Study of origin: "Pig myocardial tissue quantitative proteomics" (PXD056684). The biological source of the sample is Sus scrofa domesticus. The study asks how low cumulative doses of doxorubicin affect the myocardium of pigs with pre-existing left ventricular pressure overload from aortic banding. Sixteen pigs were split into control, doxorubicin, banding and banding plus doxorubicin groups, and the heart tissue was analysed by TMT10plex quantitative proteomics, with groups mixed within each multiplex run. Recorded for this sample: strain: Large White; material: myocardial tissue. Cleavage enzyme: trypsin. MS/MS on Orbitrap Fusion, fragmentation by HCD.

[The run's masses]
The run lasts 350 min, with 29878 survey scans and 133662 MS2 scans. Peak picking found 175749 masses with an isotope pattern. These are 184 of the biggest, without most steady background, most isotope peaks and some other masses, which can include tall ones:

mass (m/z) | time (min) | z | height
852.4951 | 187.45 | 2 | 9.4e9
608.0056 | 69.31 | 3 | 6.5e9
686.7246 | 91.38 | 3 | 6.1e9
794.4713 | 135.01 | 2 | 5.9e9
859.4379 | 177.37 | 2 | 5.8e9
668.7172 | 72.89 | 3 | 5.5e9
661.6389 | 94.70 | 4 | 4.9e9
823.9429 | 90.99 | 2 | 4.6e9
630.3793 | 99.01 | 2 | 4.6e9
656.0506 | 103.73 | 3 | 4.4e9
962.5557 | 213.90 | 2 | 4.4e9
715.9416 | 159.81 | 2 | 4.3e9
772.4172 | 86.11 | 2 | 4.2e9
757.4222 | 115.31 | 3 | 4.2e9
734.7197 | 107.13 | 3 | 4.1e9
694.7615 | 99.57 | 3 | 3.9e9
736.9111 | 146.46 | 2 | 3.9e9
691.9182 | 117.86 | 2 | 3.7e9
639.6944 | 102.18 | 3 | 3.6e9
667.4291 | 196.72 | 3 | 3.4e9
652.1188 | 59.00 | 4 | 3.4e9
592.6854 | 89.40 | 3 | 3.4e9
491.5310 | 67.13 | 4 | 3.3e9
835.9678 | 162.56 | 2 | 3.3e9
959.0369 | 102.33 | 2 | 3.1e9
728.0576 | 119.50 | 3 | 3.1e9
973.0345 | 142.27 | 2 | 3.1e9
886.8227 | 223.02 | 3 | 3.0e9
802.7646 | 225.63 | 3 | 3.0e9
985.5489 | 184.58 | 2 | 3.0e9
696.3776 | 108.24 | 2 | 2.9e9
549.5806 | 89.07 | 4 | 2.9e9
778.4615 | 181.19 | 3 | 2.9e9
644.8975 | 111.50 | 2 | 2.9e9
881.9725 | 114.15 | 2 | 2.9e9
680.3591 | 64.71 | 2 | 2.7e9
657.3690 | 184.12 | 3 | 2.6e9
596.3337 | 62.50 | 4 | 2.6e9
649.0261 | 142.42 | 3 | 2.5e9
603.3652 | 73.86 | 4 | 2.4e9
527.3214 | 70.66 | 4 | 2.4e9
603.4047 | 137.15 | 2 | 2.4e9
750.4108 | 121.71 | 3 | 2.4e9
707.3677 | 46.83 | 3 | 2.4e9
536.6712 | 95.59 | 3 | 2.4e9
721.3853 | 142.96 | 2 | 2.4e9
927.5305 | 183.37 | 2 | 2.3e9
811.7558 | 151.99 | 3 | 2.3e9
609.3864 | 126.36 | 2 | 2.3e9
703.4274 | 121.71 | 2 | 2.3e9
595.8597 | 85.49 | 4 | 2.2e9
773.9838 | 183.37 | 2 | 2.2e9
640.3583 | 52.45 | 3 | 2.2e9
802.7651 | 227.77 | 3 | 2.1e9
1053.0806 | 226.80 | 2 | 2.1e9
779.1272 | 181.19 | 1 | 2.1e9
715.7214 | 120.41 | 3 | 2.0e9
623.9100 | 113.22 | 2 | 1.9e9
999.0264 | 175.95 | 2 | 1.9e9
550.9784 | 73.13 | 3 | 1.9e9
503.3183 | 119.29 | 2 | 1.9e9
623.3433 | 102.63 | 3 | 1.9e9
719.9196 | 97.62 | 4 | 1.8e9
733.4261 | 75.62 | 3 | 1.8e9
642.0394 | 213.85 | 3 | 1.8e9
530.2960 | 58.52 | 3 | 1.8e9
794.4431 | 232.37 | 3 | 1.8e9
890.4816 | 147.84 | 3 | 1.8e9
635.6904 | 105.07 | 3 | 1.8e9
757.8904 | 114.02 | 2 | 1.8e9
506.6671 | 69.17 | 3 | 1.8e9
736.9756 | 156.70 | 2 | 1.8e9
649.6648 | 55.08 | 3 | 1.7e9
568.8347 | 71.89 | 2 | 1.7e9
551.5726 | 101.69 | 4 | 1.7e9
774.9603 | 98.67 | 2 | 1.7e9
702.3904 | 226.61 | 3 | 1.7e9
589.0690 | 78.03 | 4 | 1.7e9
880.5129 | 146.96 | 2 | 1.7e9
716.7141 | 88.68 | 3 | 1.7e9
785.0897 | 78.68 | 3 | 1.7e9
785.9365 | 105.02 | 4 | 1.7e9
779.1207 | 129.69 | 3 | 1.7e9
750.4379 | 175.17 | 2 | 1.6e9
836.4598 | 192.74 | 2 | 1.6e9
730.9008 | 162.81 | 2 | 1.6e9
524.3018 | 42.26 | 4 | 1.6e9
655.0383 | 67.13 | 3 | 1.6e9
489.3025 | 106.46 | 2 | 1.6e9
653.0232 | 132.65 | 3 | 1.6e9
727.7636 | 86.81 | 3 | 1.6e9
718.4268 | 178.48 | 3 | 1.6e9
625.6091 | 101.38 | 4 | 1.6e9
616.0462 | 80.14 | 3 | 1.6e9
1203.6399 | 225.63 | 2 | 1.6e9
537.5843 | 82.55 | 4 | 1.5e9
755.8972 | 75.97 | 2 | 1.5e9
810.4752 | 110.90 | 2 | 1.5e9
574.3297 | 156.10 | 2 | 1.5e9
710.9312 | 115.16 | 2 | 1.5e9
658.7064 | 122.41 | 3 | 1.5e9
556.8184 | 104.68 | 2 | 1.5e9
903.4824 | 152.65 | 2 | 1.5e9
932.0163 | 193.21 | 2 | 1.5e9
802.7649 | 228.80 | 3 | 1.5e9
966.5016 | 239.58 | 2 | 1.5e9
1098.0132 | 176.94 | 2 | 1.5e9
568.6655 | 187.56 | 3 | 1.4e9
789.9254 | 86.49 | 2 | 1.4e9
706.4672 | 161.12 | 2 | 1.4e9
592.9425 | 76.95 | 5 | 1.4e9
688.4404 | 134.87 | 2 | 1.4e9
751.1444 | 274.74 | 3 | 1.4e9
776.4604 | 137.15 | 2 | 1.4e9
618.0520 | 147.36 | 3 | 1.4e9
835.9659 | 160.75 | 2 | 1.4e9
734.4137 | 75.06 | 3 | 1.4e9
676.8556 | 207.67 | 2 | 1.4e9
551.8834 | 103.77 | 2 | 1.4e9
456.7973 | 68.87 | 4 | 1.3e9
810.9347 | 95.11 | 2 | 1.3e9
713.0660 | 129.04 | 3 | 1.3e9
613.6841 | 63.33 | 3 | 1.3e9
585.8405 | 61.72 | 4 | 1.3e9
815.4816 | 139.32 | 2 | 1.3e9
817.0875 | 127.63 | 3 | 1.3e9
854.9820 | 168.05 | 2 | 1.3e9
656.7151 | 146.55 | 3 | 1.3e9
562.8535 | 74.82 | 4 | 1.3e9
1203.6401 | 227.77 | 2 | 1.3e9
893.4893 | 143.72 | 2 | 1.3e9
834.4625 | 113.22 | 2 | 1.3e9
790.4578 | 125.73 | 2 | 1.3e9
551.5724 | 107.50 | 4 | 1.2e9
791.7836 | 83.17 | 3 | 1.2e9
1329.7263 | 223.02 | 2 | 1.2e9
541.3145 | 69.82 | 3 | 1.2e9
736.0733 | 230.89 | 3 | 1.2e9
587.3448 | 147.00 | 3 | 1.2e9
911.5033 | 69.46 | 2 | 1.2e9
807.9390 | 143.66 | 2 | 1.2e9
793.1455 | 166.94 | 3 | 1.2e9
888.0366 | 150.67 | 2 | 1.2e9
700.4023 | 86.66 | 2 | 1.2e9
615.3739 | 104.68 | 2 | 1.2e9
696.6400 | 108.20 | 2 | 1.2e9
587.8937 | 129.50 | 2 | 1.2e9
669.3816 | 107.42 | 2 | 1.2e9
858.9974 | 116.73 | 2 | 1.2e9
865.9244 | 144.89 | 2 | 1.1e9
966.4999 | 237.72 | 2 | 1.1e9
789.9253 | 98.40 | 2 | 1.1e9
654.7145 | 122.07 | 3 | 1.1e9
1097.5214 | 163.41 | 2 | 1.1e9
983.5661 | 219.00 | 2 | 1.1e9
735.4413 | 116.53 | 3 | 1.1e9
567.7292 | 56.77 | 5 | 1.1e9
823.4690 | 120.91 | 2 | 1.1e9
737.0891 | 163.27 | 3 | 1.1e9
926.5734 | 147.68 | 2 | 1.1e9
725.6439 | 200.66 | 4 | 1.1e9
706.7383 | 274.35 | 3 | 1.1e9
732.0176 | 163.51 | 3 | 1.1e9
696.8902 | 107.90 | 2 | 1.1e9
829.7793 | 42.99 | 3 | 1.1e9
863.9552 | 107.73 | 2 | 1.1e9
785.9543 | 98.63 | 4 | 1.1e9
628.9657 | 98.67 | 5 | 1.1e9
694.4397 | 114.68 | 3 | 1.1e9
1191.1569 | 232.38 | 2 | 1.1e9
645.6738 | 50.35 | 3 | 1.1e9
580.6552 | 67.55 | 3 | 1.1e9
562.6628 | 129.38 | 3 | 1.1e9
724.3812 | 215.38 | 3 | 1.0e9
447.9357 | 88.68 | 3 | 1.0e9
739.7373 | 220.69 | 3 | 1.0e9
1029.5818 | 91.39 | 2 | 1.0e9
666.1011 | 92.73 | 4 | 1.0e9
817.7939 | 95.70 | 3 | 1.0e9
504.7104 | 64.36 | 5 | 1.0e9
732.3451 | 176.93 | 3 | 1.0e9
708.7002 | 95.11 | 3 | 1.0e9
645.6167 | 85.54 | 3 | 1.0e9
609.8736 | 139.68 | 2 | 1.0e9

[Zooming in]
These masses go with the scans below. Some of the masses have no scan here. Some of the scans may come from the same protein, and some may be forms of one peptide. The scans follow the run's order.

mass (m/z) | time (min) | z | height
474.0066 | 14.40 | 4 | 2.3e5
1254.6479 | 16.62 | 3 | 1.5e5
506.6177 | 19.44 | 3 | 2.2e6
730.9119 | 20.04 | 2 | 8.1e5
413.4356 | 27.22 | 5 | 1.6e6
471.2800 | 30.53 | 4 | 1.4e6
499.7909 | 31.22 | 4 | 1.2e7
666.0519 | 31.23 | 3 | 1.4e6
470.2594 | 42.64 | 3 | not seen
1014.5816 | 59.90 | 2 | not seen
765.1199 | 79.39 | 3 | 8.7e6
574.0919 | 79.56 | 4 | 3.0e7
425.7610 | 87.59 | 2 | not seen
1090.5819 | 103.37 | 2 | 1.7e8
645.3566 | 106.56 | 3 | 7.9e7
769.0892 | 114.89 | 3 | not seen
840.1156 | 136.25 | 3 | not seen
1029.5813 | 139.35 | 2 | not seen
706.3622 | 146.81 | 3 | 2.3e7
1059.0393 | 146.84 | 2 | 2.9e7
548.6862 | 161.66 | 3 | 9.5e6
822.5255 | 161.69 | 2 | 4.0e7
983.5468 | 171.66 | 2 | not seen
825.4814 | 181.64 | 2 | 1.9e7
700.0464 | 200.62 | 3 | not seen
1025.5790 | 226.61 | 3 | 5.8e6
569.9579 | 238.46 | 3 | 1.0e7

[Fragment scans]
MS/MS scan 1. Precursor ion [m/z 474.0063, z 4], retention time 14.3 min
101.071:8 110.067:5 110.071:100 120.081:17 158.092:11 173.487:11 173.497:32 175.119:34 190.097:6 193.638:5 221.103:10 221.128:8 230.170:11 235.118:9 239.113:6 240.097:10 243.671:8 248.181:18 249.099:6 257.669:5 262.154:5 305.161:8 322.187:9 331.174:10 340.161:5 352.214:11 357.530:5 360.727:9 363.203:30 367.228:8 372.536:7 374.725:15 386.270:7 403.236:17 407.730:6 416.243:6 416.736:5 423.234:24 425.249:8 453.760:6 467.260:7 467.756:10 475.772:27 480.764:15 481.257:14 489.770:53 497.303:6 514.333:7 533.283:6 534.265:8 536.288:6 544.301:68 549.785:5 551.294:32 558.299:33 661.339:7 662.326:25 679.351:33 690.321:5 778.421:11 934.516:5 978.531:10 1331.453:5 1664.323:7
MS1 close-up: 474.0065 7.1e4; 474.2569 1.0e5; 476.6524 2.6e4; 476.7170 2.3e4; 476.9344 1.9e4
Ion assignments:
m/z 110.071: imm H
m/z 489.770: b6 2+
m/z 175.119: y1
m/z 679.351: y5
m/z 558.299: b7 2+
m/z 551.294: y4
m/z 662.326: y5-NH3
m/z 423.234: y3
m/z 120.081: imm F
m/z 374.725: b4 2+
m/z 480.764: b6-H2O 2+
m/z 481.257: b6-NH3 2+
m/z 230.170: whole tag
m/z 778.421: y6
m/z 158.092: y1-NH3
m/z 331.174: y5-H2O 2+
m/z 221.103: internal HT-H2O
m/z 978.531: b6
m/z 322.187: y2
m/z 235.118: internal PH
m/z 101.071: imm Q
m/z 425.249: b5 2+
m/z 534.265: y4-NH3
m/z 305.161: y2-NH3
m/z 514.333: b2
m/z 386.270: b1
m/z 372.536: b7 3+
m/z 661.339: y5-H2O
m/z 533.283: y4-H2O
m/z 416.243: b5-H2O 2+
m/z 239.113: internal HT
m/z 497.303: b2-NH3
m/z 416.736: b5-NH3 2+
m/z 257.669: b2 2+
m/z 549.785: b7-NH3 2+
m/z 193.638: b1 2+
Putative IDs: {"[TMT6plex]-RQPHTEHVQQTFR": "very strong"}

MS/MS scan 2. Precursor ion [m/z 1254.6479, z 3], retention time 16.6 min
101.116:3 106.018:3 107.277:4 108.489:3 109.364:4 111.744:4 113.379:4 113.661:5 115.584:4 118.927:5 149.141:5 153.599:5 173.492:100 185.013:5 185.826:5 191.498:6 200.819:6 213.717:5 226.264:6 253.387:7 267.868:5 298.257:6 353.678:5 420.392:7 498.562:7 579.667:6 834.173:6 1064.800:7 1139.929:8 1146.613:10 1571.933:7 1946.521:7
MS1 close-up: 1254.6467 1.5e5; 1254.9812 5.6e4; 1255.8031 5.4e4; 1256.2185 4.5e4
Ion assignments: -
Putative IDs: unidentified

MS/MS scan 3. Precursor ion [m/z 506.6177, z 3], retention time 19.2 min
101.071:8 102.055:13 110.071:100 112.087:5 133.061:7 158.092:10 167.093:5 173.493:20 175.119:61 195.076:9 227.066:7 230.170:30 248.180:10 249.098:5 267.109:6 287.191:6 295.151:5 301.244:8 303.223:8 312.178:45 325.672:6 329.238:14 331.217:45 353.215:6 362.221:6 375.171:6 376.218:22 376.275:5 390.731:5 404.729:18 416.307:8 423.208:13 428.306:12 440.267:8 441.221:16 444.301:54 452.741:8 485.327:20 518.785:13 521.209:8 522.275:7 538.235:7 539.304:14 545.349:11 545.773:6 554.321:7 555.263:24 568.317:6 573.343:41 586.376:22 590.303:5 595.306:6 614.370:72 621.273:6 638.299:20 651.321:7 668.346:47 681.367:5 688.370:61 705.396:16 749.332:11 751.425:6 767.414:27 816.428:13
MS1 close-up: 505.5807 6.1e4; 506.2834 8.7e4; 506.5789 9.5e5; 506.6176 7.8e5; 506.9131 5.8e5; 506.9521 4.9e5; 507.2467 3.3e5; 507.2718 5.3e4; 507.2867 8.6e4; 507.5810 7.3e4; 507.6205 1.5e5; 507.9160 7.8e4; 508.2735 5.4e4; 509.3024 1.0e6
Ion assignments:
m/z 110.071: imm H
m/z 614.370: b4
m/z 175.119: y1
m/z 668.346: y5
m/z 230.170: whole tag
m/z 767.414: y6
m/z 376.218: b5 2+
m/z 586.376: a4
m/z 485.327: b3
m/z 329.238: b1
m/z 539.304: y4
m/z 102.055: imm E
m/z 423.208: y3-NH3
m/z 428.306: b2
m/z 158.092: y1-NH3
m/z 301.244: a1
m/z 452.741: y7 2+
m/z 651.321: y5-NH3
m/z 522.275: y4-NH3
m/z 545.773: y9 2+
m/z 325.672: y5-H2O 2+
m/z 595.306: y10 2+
m/z 751.425: b5
m/z 267.109: internal EH
m/z 249.098: internal EH-H2O
m/z 112.087: imm R-NH3
Putative IDs: {"[TMT6plex]-VVGEHVEVH[Carbamidomethyl]AR": "moderate"}

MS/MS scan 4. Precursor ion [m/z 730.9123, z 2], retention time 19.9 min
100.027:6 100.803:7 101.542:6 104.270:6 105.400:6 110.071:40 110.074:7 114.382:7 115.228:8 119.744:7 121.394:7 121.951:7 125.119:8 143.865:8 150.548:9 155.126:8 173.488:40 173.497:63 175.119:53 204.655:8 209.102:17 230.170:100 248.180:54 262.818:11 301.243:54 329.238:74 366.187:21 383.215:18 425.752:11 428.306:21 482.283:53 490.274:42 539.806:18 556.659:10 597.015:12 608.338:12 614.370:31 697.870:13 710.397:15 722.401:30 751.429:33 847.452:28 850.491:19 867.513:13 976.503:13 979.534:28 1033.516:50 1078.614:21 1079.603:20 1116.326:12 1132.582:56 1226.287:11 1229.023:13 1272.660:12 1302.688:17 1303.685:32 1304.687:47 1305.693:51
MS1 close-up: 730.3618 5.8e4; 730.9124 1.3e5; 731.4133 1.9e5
Ion assignments:
m/z 230.170: whole tag
m/z 329.238: b1
m/z 1132.582: y10
m/z 301.243: a1
m/z 482.283: y4
m/z 175.119: y1
m/z 1033.516: y9
m/z 490.274: b7 2+
m/z 110.071: imm H
m/z 751.429: b5
m/z 614.370: b4
m/z 722.401: precursor-NH3 2+
m/z 979.534: b7
m/z 847.452: y7
m/z 1078.614: b8
m/z 428.306: b2
m/z 366.187: y3-NH3
m/z 850.491: b6
m/z 539.806: b8 2+
m/z 383.215: y3
m/z 209.102: internal HA
m/z 710.397: y6
m/z 976.503: y8
m/z 608.338: b9 2+
m/z 425.752: b6 2+
Putative IDs: {"[TMT6plex]-VVGEHVEVHAR": "very strong"}

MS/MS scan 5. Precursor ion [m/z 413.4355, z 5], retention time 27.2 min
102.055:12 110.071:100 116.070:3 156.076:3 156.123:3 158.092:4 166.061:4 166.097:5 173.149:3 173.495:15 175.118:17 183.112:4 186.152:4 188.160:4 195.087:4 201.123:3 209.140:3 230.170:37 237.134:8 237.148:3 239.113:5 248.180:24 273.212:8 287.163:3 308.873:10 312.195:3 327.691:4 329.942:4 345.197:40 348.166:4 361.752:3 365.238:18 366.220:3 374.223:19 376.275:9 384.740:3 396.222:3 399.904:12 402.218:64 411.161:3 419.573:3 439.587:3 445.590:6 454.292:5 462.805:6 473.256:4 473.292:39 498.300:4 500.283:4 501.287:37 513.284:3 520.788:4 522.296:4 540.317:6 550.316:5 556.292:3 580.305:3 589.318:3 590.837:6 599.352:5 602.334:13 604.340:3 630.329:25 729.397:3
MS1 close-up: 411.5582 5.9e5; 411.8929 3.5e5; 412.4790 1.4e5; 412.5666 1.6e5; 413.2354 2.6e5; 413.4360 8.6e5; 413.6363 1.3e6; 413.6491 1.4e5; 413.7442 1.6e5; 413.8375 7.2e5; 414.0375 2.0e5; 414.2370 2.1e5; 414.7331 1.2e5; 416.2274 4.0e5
Ion assignments: -
Putative IDs: no reliable match

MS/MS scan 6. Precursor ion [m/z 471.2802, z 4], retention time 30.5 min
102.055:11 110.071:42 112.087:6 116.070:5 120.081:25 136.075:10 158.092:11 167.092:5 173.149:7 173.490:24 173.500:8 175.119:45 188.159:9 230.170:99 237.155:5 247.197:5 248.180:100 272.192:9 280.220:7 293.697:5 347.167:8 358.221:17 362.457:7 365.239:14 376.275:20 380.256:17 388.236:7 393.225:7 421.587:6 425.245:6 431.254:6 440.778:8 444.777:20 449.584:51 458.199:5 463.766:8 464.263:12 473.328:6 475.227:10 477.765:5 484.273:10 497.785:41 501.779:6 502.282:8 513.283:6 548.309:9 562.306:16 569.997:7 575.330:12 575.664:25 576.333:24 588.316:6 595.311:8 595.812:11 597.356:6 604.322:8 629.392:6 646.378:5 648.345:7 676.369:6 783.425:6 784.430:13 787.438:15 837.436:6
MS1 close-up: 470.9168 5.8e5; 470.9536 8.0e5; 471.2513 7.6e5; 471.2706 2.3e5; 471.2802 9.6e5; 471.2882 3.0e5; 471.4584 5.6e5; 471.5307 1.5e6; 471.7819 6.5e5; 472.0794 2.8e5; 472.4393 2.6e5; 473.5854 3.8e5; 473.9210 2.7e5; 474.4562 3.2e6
Ion assignments:
m/z 230.170: whole tag
m/z 175.119: y1
m/z 497.785: b4 2+
m/z 444.777: y5 2+
m/z 380.256: y4 2+
m/z 562.306: b5 2+
m/z 102.055: imm E
m/z 158.092: y1-NH3
m/z 136.075: imm Y
m/z 569.997: b8 3+
m/z 648.345: y8 2+
m/z 629.392: y3-NH3
m/z 112.087: imm R-NH3
Putative IDs: {"[TMT6plex]-K[TMT6plex]YEDEINK[TMT6plex]R": "very strong"}

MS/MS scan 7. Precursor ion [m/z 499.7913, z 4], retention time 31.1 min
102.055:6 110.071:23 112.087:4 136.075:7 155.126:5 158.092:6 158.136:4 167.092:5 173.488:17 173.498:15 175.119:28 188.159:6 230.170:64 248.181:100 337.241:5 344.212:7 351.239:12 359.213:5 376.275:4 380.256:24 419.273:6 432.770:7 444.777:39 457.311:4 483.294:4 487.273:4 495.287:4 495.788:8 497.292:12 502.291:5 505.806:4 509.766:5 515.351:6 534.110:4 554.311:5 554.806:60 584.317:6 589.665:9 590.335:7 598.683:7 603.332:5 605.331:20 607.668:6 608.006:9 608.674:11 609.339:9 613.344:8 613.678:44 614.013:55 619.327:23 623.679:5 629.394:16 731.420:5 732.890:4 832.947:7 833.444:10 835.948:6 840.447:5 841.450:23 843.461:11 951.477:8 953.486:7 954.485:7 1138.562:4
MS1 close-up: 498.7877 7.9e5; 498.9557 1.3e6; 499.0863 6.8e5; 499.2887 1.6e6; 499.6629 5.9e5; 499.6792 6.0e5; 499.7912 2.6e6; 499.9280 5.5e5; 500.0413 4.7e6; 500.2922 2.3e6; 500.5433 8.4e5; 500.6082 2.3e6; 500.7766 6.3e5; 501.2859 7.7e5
Compared with scan 6, the neutral mass is about 114.04 Da heavier. Shared peaks include that scan's y1, y4 2+ and y5 2+. Shifted by that mass, divided by the ion's charge: that scan's b4 2+ to 554.806 (b5 2+ here), b5 2+ to 619.327 (b6 2+ here).
Ion assignments:
m/z 230.170: whole tag
m/z 554.806: b5 2+
m/z 444.777: y5 2+
m/z 175.119: y1
m/z 380.256: y4 2+
m/z 619.327: b6 2+
m/z 629.394: y3-NH3
m/z 497.292: b4 2+
m/z 351.239: b2 2+
m/z 344.212: b1
m/z 136.075: imm Y
m/z 432.770: b3 2+
m/z 102.055: imm E
m/z 158.092: y1-NH3
m/z 515.351: y2-NH3
m/z 502.291: y6 2+
m/z 112.087: imm R-NH3
m/z 732.890: b8 2+
m/z 495.287: precursor-H2O 4+
Putative IDs: {"[TMT6plex]-NK[TMT6plex]YEDEINK[TMT6plex]R": "very strong"}

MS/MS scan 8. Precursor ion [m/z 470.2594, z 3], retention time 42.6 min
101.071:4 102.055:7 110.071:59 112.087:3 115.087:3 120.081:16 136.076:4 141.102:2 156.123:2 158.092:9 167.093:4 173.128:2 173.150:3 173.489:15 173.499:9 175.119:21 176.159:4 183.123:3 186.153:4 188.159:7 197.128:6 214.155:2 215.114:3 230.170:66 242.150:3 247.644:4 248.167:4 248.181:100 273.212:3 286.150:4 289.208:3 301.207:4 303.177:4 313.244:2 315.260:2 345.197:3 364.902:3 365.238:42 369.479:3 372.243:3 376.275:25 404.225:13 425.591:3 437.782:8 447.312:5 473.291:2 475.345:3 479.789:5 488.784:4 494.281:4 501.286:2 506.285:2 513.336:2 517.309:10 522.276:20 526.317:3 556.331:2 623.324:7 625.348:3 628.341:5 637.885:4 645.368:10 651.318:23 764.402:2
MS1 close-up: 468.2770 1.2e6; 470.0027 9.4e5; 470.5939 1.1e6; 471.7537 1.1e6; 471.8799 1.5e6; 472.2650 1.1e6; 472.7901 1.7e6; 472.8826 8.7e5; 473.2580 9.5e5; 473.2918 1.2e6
Ion assignments:
m/z 230.170: whole tag
m/z 365.238: a1
m/z 651.318: b3
m/z 175.119: y1
m/z 522.276: b2
m/z 404.225: y4
m/z 645.368: y6
m/z 517.309: y5
m/z 158.092: y1-NH3
m/z 102.055: imm E
m/z 623.324: a3
m/z 628.341: y6-NH3
m/z 136.076: imm Y
m/z 303.177: y3
m/z 494.281: a2
m/z 101.071: imm Q
m/z 286.150: y3-NH3
m/z 215.114: y2-NH3
m/z 112.087: imm R-NH3
m/z 764.402: b4
Putative IDs: {"[TMT6plex]-YEELQITAGR": "very strong"}

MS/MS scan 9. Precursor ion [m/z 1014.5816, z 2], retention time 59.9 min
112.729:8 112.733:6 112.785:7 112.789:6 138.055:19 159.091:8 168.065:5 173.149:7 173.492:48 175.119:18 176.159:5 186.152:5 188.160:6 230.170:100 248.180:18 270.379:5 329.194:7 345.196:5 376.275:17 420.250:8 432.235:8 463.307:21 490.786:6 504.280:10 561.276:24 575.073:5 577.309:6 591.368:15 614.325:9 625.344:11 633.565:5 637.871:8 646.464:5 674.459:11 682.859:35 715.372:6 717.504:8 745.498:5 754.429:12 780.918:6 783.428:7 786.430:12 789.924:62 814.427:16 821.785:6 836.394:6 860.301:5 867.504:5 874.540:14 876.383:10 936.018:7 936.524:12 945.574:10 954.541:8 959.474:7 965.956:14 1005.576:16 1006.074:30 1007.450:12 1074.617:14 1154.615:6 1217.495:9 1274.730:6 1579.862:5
Ion assignments:
m/z 230.170: whole tag
m/z 1006.074: precursor-NH3 2+
m/z 463.307: y2
m/z 376.275: y1
m/z 1005.576: precursor-H2O 2+
m/z 591.368: y3
m/z 1074.617: b6
m/z 874.540: b4
m/z 754.429: y4
m/z 936.524: y6-H2O
m/z 674.459: b2
m/z 945.574: b5
m/z 637.871: b8 2+
m/z 954.541: y6
m/z 717.504: a3
m/z 783.428: b10 2+
m/z 1274.730: b8
m/z 1154.615: y8
m/z 867.504: y5
m/z 745.498: b3
m/z 646.464: a2
Putative IDs: {"[TMT6plex]-SK[TMT6plex]AEAESLYQSK[TMT6plex]": "very strong"}

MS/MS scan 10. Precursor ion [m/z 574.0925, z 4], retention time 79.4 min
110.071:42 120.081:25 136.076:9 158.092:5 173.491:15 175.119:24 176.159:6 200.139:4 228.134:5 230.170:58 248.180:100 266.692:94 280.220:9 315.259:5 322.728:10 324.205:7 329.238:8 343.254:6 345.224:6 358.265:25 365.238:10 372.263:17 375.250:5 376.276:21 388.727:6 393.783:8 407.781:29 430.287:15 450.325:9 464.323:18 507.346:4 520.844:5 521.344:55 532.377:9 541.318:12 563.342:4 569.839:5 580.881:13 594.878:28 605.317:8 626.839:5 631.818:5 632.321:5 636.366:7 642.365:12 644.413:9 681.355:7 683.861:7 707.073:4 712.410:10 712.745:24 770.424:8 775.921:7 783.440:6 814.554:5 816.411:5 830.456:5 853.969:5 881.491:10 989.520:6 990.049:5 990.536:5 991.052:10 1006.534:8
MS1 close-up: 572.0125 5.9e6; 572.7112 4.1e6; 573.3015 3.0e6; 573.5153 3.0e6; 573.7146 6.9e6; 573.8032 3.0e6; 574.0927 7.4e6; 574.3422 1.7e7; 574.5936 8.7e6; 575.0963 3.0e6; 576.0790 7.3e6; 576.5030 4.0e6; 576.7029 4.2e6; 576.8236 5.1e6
Ion assignments:
m/z 266.692: y2 2+
m/z 230.170: whole tag
m/z 521.344: b6 2+
m/z 407.781: b4 2+
m/z 594.878: b7 2+
m/z 120.081: imm F
m/z 175.119: y1
m/z 464.323: b5 2+
m/z 372.263: b3 2+
m/z 881.491: b12 2+
m/z 322.728: b2 2+
m/z 644.413: b8 2+
m/z 532.377: y2
m/z 1006.534: y6
m/z 775.921: y11 2+
m/z 324.205: y3 2+
m/z 683.861: y9 2+
m/z 388.727: y4 2+
m/z 569.839: precursor-NH3 4+
m/z 626.839: y8 2+
m/z 814.554: b4
m/z 158.092: y1-NH3
m/z 853.969: y13 2+
m/z 228.134: internal IN
m/z 200.139: internal IN-CO
Putative IDs: {"[TMT6plex]-K[TMT6plex]GVAINFVTEEDK[TMT6plex]R": "very strong"}

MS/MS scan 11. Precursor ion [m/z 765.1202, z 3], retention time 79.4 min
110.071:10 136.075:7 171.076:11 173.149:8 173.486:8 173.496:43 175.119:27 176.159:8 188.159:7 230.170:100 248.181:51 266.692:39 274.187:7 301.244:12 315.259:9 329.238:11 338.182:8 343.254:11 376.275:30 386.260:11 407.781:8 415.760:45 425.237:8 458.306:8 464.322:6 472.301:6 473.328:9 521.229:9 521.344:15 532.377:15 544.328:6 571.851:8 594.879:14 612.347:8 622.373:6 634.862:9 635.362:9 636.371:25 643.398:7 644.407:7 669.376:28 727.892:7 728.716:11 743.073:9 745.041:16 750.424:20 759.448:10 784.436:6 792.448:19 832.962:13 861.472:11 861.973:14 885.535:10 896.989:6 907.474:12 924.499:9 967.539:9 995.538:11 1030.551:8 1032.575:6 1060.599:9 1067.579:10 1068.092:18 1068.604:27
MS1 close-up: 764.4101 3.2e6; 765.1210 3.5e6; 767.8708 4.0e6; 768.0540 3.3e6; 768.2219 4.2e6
Same neutral mass as scan 10, in a different charge state and at about the same time. Recurring here: that scan's b4 2+, b5 2+, b6 2+, b7 2+, b8 2+, y1, y2 and y2 2+.
Ion assignments:
m/z 230.170: whole tag
m/z 266.692: y2 2+
m/z 175.119: y1
m/z 521.344: b6 2+
m/z 532.377: y2
m/z 594.879: b7 2+
m/z 407.781: b4 2+
m/z 644.407: b8 2+
m/z 464.322: b5 2+
Putative IDs: {"[TMT6plex]-K[TMT6plex]GVAINFVTEEDK[TMT6plex]R": "very strong"}

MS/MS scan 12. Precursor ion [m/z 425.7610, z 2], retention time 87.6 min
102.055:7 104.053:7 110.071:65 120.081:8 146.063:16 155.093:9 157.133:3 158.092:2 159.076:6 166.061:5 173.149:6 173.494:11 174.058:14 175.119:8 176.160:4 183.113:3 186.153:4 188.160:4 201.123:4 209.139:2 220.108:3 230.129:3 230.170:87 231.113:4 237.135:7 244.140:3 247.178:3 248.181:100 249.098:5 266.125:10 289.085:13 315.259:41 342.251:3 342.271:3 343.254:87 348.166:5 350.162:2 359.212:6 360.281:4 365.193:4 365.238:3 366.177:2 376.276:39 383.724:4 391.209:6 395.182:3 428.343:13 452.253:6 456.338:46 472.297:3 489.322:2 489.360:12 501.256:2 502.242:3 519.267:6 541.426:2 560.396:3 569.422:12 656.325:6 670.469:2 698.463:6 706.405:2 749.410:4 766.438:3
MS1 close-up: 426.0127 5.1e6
Ion assignments: -
Putative IDs: not identified

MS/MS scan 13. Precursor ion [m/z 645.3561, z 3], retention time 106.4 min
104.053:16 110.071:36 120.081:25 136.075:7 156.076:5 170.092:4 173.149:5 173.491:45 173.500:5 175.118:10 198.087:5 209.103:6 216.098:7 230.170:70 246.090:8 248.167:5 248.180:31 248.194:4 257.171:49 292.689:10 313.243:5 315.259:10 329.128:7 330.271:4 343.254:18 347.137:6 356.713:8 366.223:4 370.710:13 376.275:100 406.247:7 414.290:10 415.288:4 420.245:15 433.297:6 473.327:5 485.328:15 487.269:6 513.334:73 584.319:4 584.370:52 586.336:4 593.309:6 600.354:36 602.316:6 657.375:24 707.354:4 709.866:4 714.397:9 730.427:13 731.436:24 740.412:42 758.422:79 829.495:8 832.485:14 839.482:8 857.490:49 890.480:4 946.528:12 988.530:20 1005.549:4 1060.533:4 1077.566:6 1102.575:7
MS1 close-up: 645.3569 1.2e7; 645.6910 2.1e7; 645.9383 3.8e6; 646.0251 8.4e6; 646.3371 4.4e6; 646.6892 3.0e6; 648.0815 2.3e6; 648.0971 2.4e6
Ion assignments:
m/z 376.275: y1
m/z 758.422: b6
m/z 513.334: y2
m/z 230.170: whole tag
m/z 584.370: y3
m/z 257.171: y2 2+
m/z 857.490: b7
m/z 740.412: b6-H2O
m/z 600.354: b4
m/z 110.071: imm H
m/z 120.081: imm F
m/z 731.436: y4
m/z 657.375: b5
m/z 988.530: b8
m/z 343.254: b1
m/z 104.053: imm M
m/z 485.328: b3
m/z 832.485: y5
m/z 730.427: a6
m/z 946.528: y6
m/z 414.290: b2
m/z 292.689: y3 2+
m/z 315.259: a1
m/z 829.495: a7
m/z 839.482: b7-H2O
m/z 246.090: internal MN
m/z 216.098: internal NT
m/z 329.128: internal MNT-H2O
m/z 1102.575: b9
m/z 209.103: internal AH
m/z 1077.566: y7
m/z 347.137: internal MNT
m/z 198.087: internal NT-H2O
m/z 366.223: y4 2+
m/z 1060.533: y7-NH3
Putative IDs: {"[TMT6plex]-LAADGTVMNTFAHK[TMT6plex]": "very strong"}

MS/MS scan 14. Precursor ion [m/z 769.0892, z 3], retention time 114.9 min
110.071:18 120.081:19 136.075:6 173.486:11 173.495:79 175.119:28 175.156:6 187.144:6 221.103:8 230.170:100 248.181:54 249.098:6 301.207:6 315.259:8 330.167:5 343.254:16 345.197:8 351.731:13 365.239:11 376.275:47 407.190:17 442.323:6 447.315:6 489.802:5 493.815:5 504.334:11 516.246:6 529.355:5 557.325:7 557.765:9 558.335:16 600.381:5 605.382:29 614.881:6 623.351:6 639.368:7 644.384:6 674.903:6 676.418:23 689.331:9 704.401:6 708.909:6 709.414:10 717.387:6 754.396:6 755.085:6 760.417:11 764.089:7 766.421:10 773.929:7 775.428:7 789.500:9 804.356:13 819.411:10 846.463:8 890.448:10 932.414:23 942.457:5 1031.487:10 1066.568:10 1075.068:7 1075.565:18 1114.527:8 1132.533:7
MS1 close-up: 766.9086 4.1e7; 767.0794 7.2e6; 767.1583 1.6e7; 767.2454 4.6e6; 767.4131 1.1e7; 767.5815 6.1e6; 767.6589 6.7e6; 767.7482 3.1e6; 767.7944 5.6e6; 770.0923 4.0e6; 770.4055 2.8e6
Ion assignments: -
Putative IDs: unknown

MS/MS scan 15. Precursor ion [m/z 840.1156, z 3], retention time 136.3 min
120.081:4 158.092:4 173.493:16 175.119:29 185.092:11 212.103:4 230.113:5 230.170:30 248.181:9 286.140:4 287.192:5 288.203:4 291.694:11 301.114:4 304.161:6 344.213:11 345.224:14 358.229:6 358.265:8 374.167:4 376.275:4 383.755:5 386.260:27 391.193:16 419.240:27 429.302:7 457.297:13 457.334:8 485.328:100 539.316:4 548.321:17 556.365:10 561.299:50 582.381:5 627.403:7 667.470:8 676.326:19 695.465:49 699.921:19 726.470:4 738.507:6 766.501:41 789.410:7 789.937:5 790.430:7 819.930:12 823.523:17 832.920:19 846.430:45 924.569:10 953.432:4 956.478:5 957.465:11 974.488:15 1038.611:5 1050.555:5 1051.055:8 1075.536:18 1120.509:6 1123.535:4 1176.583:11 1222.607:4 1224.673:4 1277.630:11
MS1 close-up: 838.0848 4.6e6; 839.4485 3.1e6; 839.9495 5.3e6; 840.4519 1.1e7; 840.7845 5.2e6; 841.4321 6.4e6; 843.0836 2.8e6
Ion assignments:
m/z 230.170: whole tag
m/z 175.119: y1
m/z 419.240: y3
m/z 699.921: b10 2+
m/z 457.297: b3
m/z 556.365: b4
m/z 1051.055: b16 2+ isotope
m/z 429.302: a3
m/z 1120.509: y9
m/z 358.229: b2
m/z 1050.555: b16 2+
m/z 287.192: b1
m/z 158.092: y1-NH3
m/z 120.081: imm F
Putative IDs: {"[TMT6plex]-GAVVGEALK[TMT6plex]DPEVC[Carbamidomethyl]TDPFR": "strong"}

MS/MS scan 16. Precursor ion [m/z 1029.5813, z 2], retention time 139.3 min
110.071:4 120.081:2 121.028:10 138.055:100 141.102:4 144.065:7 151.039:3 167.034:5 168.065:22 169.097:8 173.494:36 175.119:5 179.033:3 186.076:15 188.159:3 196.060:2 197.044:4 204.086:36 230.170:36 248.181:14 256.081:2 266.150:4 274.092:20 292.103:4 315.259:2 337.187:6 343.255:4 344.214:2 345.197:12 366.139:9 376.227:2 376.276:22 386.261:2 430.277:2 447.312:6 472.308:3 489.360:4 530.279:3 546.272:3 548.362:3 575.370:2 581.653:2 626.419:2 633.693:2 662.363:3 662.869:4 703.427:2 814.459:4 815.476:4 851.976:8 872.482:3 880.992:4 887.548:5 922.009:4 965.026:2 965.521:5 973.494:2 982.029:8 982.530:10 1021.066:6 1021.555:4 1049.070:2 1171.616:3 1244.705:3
Ion assignments:
m/z 230.170: whole tag
m/z 376.276: y1
m/z 447.312: y2
m/z 1021.066: precursor-NH3 2+
m/z 887.548: y6
m/z 814.459: b5
m/z 472.308: b2
m/z 1244.705: y9
m/z 1171.616: b8
m/z 575.370: y3
m/z 703.427: y4
Putative IDs: {"NK[TMT6plex]LNDLEDALQQAK[TMT6plex]": "strong"}

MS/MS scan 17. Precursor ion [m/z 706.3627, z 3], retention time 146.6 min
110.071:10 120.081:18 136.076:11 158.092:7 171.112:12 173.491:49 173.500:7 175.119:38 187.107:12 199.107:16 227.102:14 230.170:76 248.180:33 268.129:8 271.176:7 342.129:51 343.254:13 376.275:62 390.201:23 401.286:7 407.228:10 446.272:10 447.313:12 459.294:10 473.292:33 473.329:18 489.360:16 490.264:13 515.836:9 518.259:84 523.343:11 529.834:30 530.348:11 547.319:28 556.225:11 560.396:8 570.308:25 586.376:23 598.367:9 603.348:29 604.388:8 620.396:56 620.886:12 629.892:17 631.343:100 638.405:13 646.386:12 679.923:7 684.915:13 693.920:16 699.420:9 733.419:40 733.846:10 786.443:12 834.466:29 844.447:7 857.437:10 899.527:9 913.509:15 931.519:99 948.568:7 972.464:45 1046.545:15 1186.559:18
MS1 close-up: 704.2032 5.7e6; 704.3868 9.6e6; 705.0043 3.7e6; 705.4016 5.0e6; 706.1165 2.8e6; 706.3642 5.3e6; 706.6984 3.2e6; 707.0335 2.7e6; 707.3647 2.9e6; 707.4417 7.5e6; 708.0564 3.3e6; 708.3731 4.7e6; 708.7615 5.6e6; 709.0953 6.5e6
Ion assignments:
m/z 631.343: b3
m/z 931.519: y9
m/z 518.259: b2
m/z 230.170: whole tag
m/z 342.129: internal PED
m/z 972.464: b6
m/z 733.419: y7
m/z 175.119: y1
m/z 834.466: y8
m/z 603.348: a3
m/z 547.319: y5
m/z 390.201: b1
m/z 1186.559: b8
m/z 199.107: internal PT
m/z 913.509: y9-H2O
m/z 1046.545: y10
m/z 227.102: internal PE
m/z 490.264: a2
m/z 171.112: internal PT-CO
m/z 646.386: y6
m/z 187.107: internal SV
m/z 556.225: internal PEDVD
m/z 446.272: y4
m/z 857.437: b5
m/z 271.176: y2-NH3
m/z 158.092: y1-NH3
Putative IDs: {"[TMT6plex]-C[Carbamidomethyl]QLPEDVDPTSVTSALR": "very strong"}

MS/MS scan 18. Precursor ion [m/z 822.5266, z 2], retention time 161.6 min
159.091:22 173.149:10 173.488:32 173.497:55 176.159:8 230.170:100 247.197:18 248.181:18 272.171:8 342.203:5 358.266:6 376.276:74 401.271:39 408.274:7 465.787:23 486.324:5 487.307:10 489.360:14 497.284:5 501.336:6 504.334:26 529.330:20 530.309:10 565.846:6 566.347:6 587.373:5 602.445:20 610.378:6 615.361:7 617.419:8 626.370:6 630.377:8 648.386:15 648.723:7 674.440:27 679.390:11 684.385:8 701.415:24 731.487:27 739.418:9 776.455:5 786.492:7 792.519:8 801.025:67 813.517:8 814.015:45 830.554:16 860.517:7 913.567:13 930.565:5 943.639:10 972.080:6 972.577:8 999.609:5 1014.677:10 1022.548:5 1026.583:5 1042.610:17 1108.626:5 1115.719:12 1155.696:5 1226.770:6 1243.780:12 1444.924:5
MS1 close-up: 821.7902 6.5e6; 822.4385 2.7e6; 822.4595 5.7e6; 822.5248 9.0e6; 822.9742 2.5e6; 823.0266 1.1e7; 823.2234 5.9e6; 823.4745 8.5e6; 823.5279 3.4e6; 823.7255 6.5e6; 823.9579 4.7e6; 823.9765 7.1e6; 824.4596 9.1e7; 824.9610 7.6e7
Ion assignments:
m/z 230.170: whole tag
m/z 376.276: y1
m/z 814.015: precursor-NH3 2+
m/z 731.487: y4
m/z 701.415: b4
m/z 602.445: y3
m/z 1042.610: b7
m/z 830.554: y5
m/z 489.360: y2
m/z 913.567: b6
m/z 943.639: y6
m/z 813.517: precursor-H2O 2+
m/z 358.266: y1-H2O
m/z 1155.696: b8
m/z 342.203: internal LVQ[Deamidated]
Putative IDs: {"[TMT6plex]-LNMILVQ[Deamidated]ILK[TMT6plex]": "very strong"}

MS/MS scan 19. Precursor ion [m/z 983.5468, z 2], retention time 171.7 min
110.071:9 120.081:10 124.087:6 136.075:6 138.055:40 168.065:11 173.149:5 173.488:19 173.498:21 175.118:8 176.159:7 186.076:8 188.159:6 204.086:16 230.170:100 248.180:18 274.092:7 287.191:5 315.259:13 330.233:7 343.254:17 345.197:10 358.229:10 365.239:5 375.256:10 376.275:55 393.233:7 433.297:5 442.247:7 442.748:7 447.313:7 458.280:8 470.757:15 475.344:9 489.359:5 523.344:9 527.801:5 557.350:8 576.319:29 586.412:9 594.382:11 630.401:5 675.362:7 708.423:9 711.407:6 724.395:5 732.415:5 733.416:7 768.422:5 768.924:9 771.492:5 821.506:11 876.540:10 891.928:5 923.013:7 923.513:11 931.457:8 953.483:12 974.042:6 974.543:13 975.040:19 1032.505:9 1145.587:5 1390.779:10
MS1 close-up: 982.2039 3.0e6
Ion assignments:
m/z 230.170: whole tag
m/z 376.275: y1
m/z 975.040: precursor-NH3 2+
m/z 343.254: b1
m/z 974.543: precursor-H2O 2+
m/z 315.259: a1
m/z 120.081: imm F
m/z 433.297: y2
m/z 630.401: b4
Putative IDs: {"[TMT6plex]-ISSLLEEQFQQ[Deamidated]GK[TMT6plex]": "very weak", "[TMT6plex]-ISSLLEEQFQ[Deamidated]QGK[TMT6plex]": "very weak", "[TMT6plex]-YPPVWETVGNAFK[TMT6plex]": "very weak", "[TMT6plex]-ISSLLEEQ[Deamidated]FQQGK[TMT6plex]": "very weak"}

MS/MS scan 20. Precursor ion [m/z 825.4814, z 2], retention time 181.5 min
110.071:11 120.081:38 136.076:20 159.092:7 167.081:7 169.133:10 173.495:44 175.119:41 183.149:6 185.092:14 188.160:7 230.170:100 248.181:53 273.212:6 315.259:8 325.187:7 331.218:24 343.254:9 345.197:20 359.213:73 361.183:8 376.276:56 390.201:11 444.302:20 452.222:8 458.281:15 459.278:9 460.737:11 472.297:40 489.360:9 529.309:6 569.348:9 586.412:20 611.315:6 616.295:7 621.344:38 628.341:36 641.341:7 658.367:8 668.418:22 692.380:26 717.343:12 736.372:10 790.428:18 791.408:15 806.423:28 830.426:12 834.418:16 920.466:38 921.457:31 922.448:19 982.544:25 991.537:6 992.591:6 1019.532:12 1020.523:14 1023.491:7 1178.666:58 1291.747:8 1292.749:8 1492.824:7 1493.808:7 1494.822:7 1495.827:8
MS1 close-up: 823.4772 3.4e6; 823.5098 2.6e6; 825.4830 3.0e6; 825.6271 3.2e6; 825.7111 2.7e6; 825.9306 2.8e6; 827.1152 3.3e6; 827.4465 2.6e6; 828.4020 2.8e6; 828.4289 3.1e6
Ion assignments:
m/z 230.170: whole tag
m/z 359.213: b1
m/z 1178.666: y10
m/z 175.119: y1
m/z 472.297: b2
m/z 982.544: y8
m/z 331.218: a1
m/z 668.418: b4
m/z 444.302: a2
m/z 569.348: b3
m/z 1292.749: y11 isotope
m/z 658.367: y5
m/z 1291.747: y11
m/z 325.187: internal PVQ
m/z 641.341: y5-NH3
m/z 159.092: imm W
m/z 992.591: b7
Putative IDs: {"[TMT6plex]-EIPVPVQPSWLR": "very strong"}

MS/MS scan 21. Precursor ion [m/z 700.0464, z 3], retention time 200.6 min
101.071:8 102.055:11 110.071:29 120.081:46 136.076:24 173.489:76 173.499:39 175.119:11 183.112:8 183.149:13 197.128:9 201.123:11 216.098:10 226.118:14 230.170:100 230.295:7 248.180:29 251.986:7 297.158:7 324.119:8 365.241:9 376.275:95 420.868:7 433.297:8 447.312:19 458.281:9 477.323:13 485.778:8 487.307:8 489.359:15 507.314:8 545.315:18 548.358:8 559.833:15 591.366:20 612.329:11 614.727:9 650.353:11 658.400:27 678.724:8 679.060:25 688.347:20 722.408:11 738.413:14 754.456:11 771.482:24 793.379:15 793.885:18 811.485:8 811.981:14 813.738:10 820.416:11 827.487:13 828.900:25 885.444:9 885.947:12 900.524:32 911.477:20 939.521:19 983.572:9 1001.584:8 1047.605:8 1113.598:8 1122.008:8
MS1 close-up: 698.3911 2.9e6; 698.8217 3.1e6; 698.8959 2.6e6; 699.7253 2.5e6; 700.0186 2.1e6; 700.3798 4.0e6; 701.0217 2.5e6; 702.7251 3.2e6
Ion assignments:
m/z 230.170: whole tag
m/z 376.275: y1
m/z 120.081: imm F
m/z 900.524: b6
m/z 658.400: b4
m/z 771.482: b5
m/z 591.366: y3
m/z 545.315: b3
m/z 477.323: y2
m/z 885.947: y13 2+ isotope
m/z 102.055: imm E
m/z 722.408: y4
m/z 885.444: y13 2+
m/z 1047.605: b7
m/z 101.071: imm Q
Putative IDs: {"[TMT6plex]-VDTILEFSQNMNTK[TMT6plex]": "very strong"}

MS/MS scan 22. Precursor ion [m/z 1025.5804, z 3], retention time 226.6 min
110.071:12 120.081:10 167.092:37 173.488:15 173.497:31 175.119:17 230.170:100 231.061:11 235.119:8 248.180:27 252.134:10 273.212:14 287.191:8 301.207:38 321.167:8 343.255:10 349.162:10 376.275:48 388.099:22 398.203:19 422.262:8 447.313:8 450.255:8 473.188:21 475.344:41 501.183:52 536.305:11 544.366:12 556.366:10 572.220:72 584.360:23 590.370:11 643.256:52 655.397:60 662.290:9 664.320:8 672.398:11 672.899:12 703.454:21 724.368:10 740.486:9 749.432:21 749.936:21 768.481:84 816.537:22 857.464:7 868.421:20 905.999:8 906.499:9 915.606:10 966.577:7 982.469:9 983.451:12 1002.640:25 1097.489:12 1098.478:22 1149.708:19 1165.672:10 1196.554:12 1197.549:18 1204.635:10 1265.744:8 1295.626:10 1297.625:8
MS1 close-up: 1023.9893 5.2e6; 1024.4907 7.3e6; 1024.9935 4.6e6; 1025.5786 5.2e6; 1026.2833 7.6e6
Ion assignments:
m/z 230.170: whole tag
m/z 768.481: b6
m/z 655.397: b5
m/z 376.275: y1
m/z 475.344: y2
m/z 301.207: b1
m/z 1002.640: y7
m/z 584.360: b4
m/z 816.537: y5
m/z 749.936: y11 2+ isotope
m/z 749.432: y11 2+
m/z 703.454: y4
m/z 1149.708: y8
m/z 398.203: internal PTAQ
m/z 273.212: a1
m/z 110.071: imm H
m/z 672.899: y9 2+ isotope
m/z 590.370: y3
m/z 672.398: y9 2+
m/z 120.081: imm F
m/z 349.162: internal PGH[Carbamidomethyl]
m/z 556.366: a4
m/z 1165.672: b10
m/z 915.606: y6
m/z 740.486: a6
m/z 906.499: y14 2+ isotope
m/z 662.290: internal PTDPGH[Carbamidomethyl]
m/z 905.999: y14 2+
m/z 966.577: b8
m/z 857.464: y13 2+
Putative IDs: {"[TMT6plex]-APSVALPTAQVPTDPGH[Carbamidomethyl]FSVLLDVK[TMT6plex]": "moderate"}

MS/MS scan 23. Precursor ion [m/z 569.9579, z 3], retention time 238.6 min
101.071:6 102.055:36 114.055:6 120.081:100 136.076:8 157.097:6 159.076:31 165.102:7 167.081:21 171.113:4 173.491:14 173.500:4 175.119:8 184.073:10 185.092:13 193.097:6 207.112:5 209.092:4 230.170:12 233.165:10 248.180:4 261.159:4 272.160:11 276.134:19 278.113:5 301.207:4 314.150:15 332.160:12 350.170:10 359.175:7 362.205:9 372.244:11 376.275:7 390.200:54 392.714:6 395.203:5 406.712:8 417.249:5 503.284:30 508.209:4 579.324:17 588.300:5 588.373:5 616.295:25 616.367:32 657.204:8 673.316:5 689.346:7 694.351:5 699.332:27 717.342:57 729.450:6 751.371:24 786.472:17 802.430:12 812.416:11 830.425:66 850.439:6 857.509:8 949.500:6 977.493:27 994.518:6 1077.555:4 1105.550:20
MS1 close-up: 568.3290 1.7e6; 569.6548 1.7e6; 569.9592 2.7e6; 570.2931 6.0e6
Ion assignments: -
Putative IDs: not identified

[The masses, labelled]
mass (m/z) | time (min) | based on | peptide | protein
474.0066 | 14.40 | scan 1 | [TMT6plex]-RQPHTEHVQQTFR | HSPB7
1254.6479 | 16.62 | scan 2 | unknown | -
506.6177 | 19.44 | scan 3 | [TMT6plex]-VVGEHVEVH[Carbamidomethyl]AR (uncertain) | HSPB6, if the peptide is right
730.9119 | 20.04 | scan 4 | [TMT6plex]-VVGEHVEVHAR | HSPB6
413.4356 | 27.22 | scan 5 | unknown | -
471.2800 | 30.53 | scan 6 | [TMT6plex]-K[TMT6plex]YEDEINK[TMT6plex]R | KRT1 of Homo sapiens (or a close relative), a contaminant
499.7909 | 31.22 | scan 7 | [TMT6plex]-NK[TMT6plex]YEDEINK[TMT6plex]R | KRT1 of Homo sapiens (or a close relative), a contaminant
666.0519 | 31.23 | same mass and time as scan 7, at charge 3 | [TMT6plex]-NK[TMT6plex]YEDEINK[TMT6plex]R | KRT1 of Homo sapiens (or a close relative), a contaminant
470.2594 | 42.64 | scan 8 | [TMT6plex]-YEELQITAGR | KRT1 of Homo sapiens (or a close relative), a contaminant
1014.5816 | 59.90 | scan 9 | [TMT6plex]-SK[TMT6plex]AEAESLYQSK[TMT6plex] | KRT1 of Homo sapiens (or a close relative), a contaminant
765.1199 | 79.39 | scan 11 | [TMT6plex]-K[TMT6plex]GVAINFVTEEDK[TMT6plex]R | RNA helicase (A0A8D1XGK8)
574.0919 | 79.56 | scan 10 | [TMT6plex]-K[TMT6plex]GVAINFVTEEDK[TMT6plex]R | RNA helicase (A0A8D1XGK8)
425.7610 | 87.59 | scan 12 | unknown | -
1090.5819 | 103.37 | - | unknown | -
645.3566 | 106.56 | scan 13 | [TMT6plex]-LAADGTVMNTFAHK[TMT6plex] | HSPB7
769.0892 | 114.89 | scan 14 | unknown | -
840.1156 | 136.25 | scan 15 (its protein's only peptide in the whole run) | [TMT6plex]-GAVVGEALK[TMT6plex]DPEVC[Carbamidomethyl]TDPFR | Large ribosomal subunit protein mL54 (A0A8D0KGY6) (rests on one peptide)
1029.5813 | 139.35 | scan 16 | NK[TMT6plex]LNDLEDALQQAK[TMT6plex] | KRT1 of Homo sapiens (or a close relative), a contaminant
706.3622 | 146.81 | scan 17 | [TMT6plex]-C[Carbamidomethyl]QLPEDVDPTSVTSALR | HSPB7
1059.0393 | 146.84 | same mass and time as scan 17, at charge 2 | [TMT6plex]-C[Carbamidomethyl]QLPEDVDPTSVTSALR | HSPB7
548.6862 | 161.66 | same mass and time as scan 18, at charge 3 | [TMT6plex]-LNMILVQ[Deamidated]ILK[TMT6plex] | XPO1
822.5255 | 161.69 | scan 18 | [TMT6plex]-LNMILVQ[Deamidated]ILK[TMT6plex] | XPO1
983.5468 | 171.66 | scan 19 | [TMT6plex]-ISSLLEEQFQQ[Deamidated]GK[TMT6plex] (only a guess) | RPS8, if the peptide is right
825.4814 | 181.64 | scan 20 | [TMT6plex]-EIPVPVQPSWLR | HSPB6
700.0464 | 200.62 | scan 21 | [TMT6plex]-VDTILEFSQNMNTK[TMT6plex] | XPO1
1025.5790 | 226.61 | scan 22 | [TMT6plex]-APSVALPTAQVPTDPGH[Carbamidomethyl]FSVLLDVK[TMT6plex] (uncertain) | HSPB6, if the peptide is right
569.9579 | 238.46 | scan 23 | unknown | -

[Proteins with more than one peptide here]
- Scans 1, 13 and 17: 3 peptides of Heat shock protein beta-7 (HSPB7, A0A8W4FRH2). These scans cover residues 116-146 and 157-169 of its 174 residues.
- Scans 4 and 20: 2 peptides of Heat shock protein beta-6 (HSPB6, A0A4X1TIY7). These scans cover residues 2-13 and 92-102 of its 163 residues. Scans 3 and 22 may belong here too.
- Scans 6, 7, 8, 9 and 16: 5 peptides of Keratin, type II cytoskeletal 1 (KRT1, P04264, Homo sapiens), a common contaminant. These scans cover residues 268-277, 365-386 and 442-455 of its 644 residues.
- Scans 18 and 21: 2 peptides of Exportin-1 (XPO1, A0A218PI30). These scans cover residues 63-76 and 130-139 of its 1071 residues.